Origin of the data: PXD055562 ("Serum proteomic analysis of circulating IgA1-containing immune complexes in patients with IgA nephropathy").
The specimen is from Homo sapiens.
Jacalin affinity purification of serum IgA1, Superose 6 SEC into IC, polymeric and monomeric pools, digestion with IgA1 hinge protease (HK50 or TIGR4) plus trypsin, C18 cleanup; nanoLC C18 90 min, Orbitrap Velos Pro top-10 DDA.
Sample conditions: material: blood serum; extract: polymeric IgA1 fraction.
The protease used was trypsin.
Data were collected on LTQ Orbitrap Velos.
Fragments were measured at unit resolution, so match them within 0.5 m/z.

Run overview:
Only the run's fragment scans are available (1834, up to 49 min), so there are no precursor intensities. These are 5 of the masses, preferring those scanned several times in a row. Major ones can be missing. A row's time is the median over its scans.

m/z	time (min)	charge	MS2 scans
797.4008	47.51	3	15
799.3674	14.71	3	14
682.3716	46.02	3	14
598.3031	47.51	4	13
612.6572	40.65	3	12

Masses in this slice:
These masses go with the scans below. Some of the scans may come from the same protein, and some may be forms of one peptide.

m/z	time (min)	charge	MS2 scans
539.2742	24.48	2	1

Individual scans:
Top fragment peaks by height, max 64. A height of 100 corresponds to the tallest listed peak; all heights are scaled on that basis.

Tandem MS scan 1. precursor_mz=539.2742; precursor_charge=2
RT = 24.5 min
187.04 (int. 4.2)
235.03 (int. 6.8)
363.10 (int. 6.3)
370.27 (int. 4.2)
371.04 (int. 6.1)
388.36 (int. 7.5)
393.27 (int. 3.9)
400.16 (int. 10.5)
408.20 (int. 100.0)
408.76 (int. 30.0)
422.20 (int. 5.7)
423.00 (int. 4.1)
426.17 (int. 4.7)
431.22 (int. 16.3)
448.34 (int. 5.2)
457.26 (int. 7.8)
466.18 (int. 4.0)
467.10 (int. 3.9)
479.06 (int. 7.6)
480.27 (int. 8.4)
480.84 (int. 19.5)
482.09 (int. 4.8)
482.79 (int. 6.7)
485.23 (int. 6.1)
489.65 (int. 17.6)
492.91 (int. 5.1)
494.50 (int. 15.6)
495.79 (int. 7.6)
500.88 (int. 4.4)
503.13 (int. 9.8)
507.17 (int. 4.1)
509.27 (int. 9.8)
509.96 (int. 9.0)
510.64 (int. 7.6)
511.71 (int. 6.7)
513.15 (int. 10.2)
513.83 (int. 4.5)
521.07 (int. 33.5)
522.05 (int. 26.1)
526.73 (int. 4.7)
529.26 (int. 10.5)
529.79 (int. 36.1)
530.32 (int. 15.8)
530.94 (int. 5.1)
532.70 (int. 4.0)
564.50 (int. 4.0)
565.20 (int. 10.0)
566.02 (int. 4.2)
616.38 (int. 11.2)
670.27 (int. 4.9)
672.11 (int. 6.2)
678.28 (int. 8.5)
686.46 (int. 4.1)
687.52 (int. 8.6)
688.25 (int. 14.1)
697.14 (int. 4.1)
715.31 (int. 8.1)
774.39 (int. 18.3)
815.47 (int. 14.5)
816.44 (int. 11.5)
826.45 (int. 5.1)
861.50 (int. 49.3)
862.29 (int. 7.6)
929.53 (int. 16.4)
Proposed peptide: M[+15.9949]RSSSLPGAR (90%)
Identified fragments:
529.79: precursor-H2O 2+
774.39: y8
400.16: y4
513.15: y5
565.20: b5
678.28: b6
363.10: a3
670.27: y7-NH3
566.02: b5 13C

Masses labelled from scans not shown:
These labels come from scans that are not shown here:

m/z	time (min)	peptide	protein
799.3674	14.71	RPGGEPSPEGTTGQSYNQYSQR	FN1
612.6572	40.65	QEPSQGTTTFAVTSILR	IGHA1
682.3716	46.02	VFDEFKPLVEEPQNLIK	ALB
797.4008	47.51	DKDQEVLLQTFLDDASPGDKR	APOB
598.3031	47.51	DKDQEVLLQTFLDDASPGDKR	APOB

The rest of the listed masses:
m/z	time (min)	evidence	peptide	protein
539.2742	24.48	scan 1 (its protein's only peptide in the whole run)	M[+15.9949]RSSSLPGAR	MED14OS (rests on one peptide)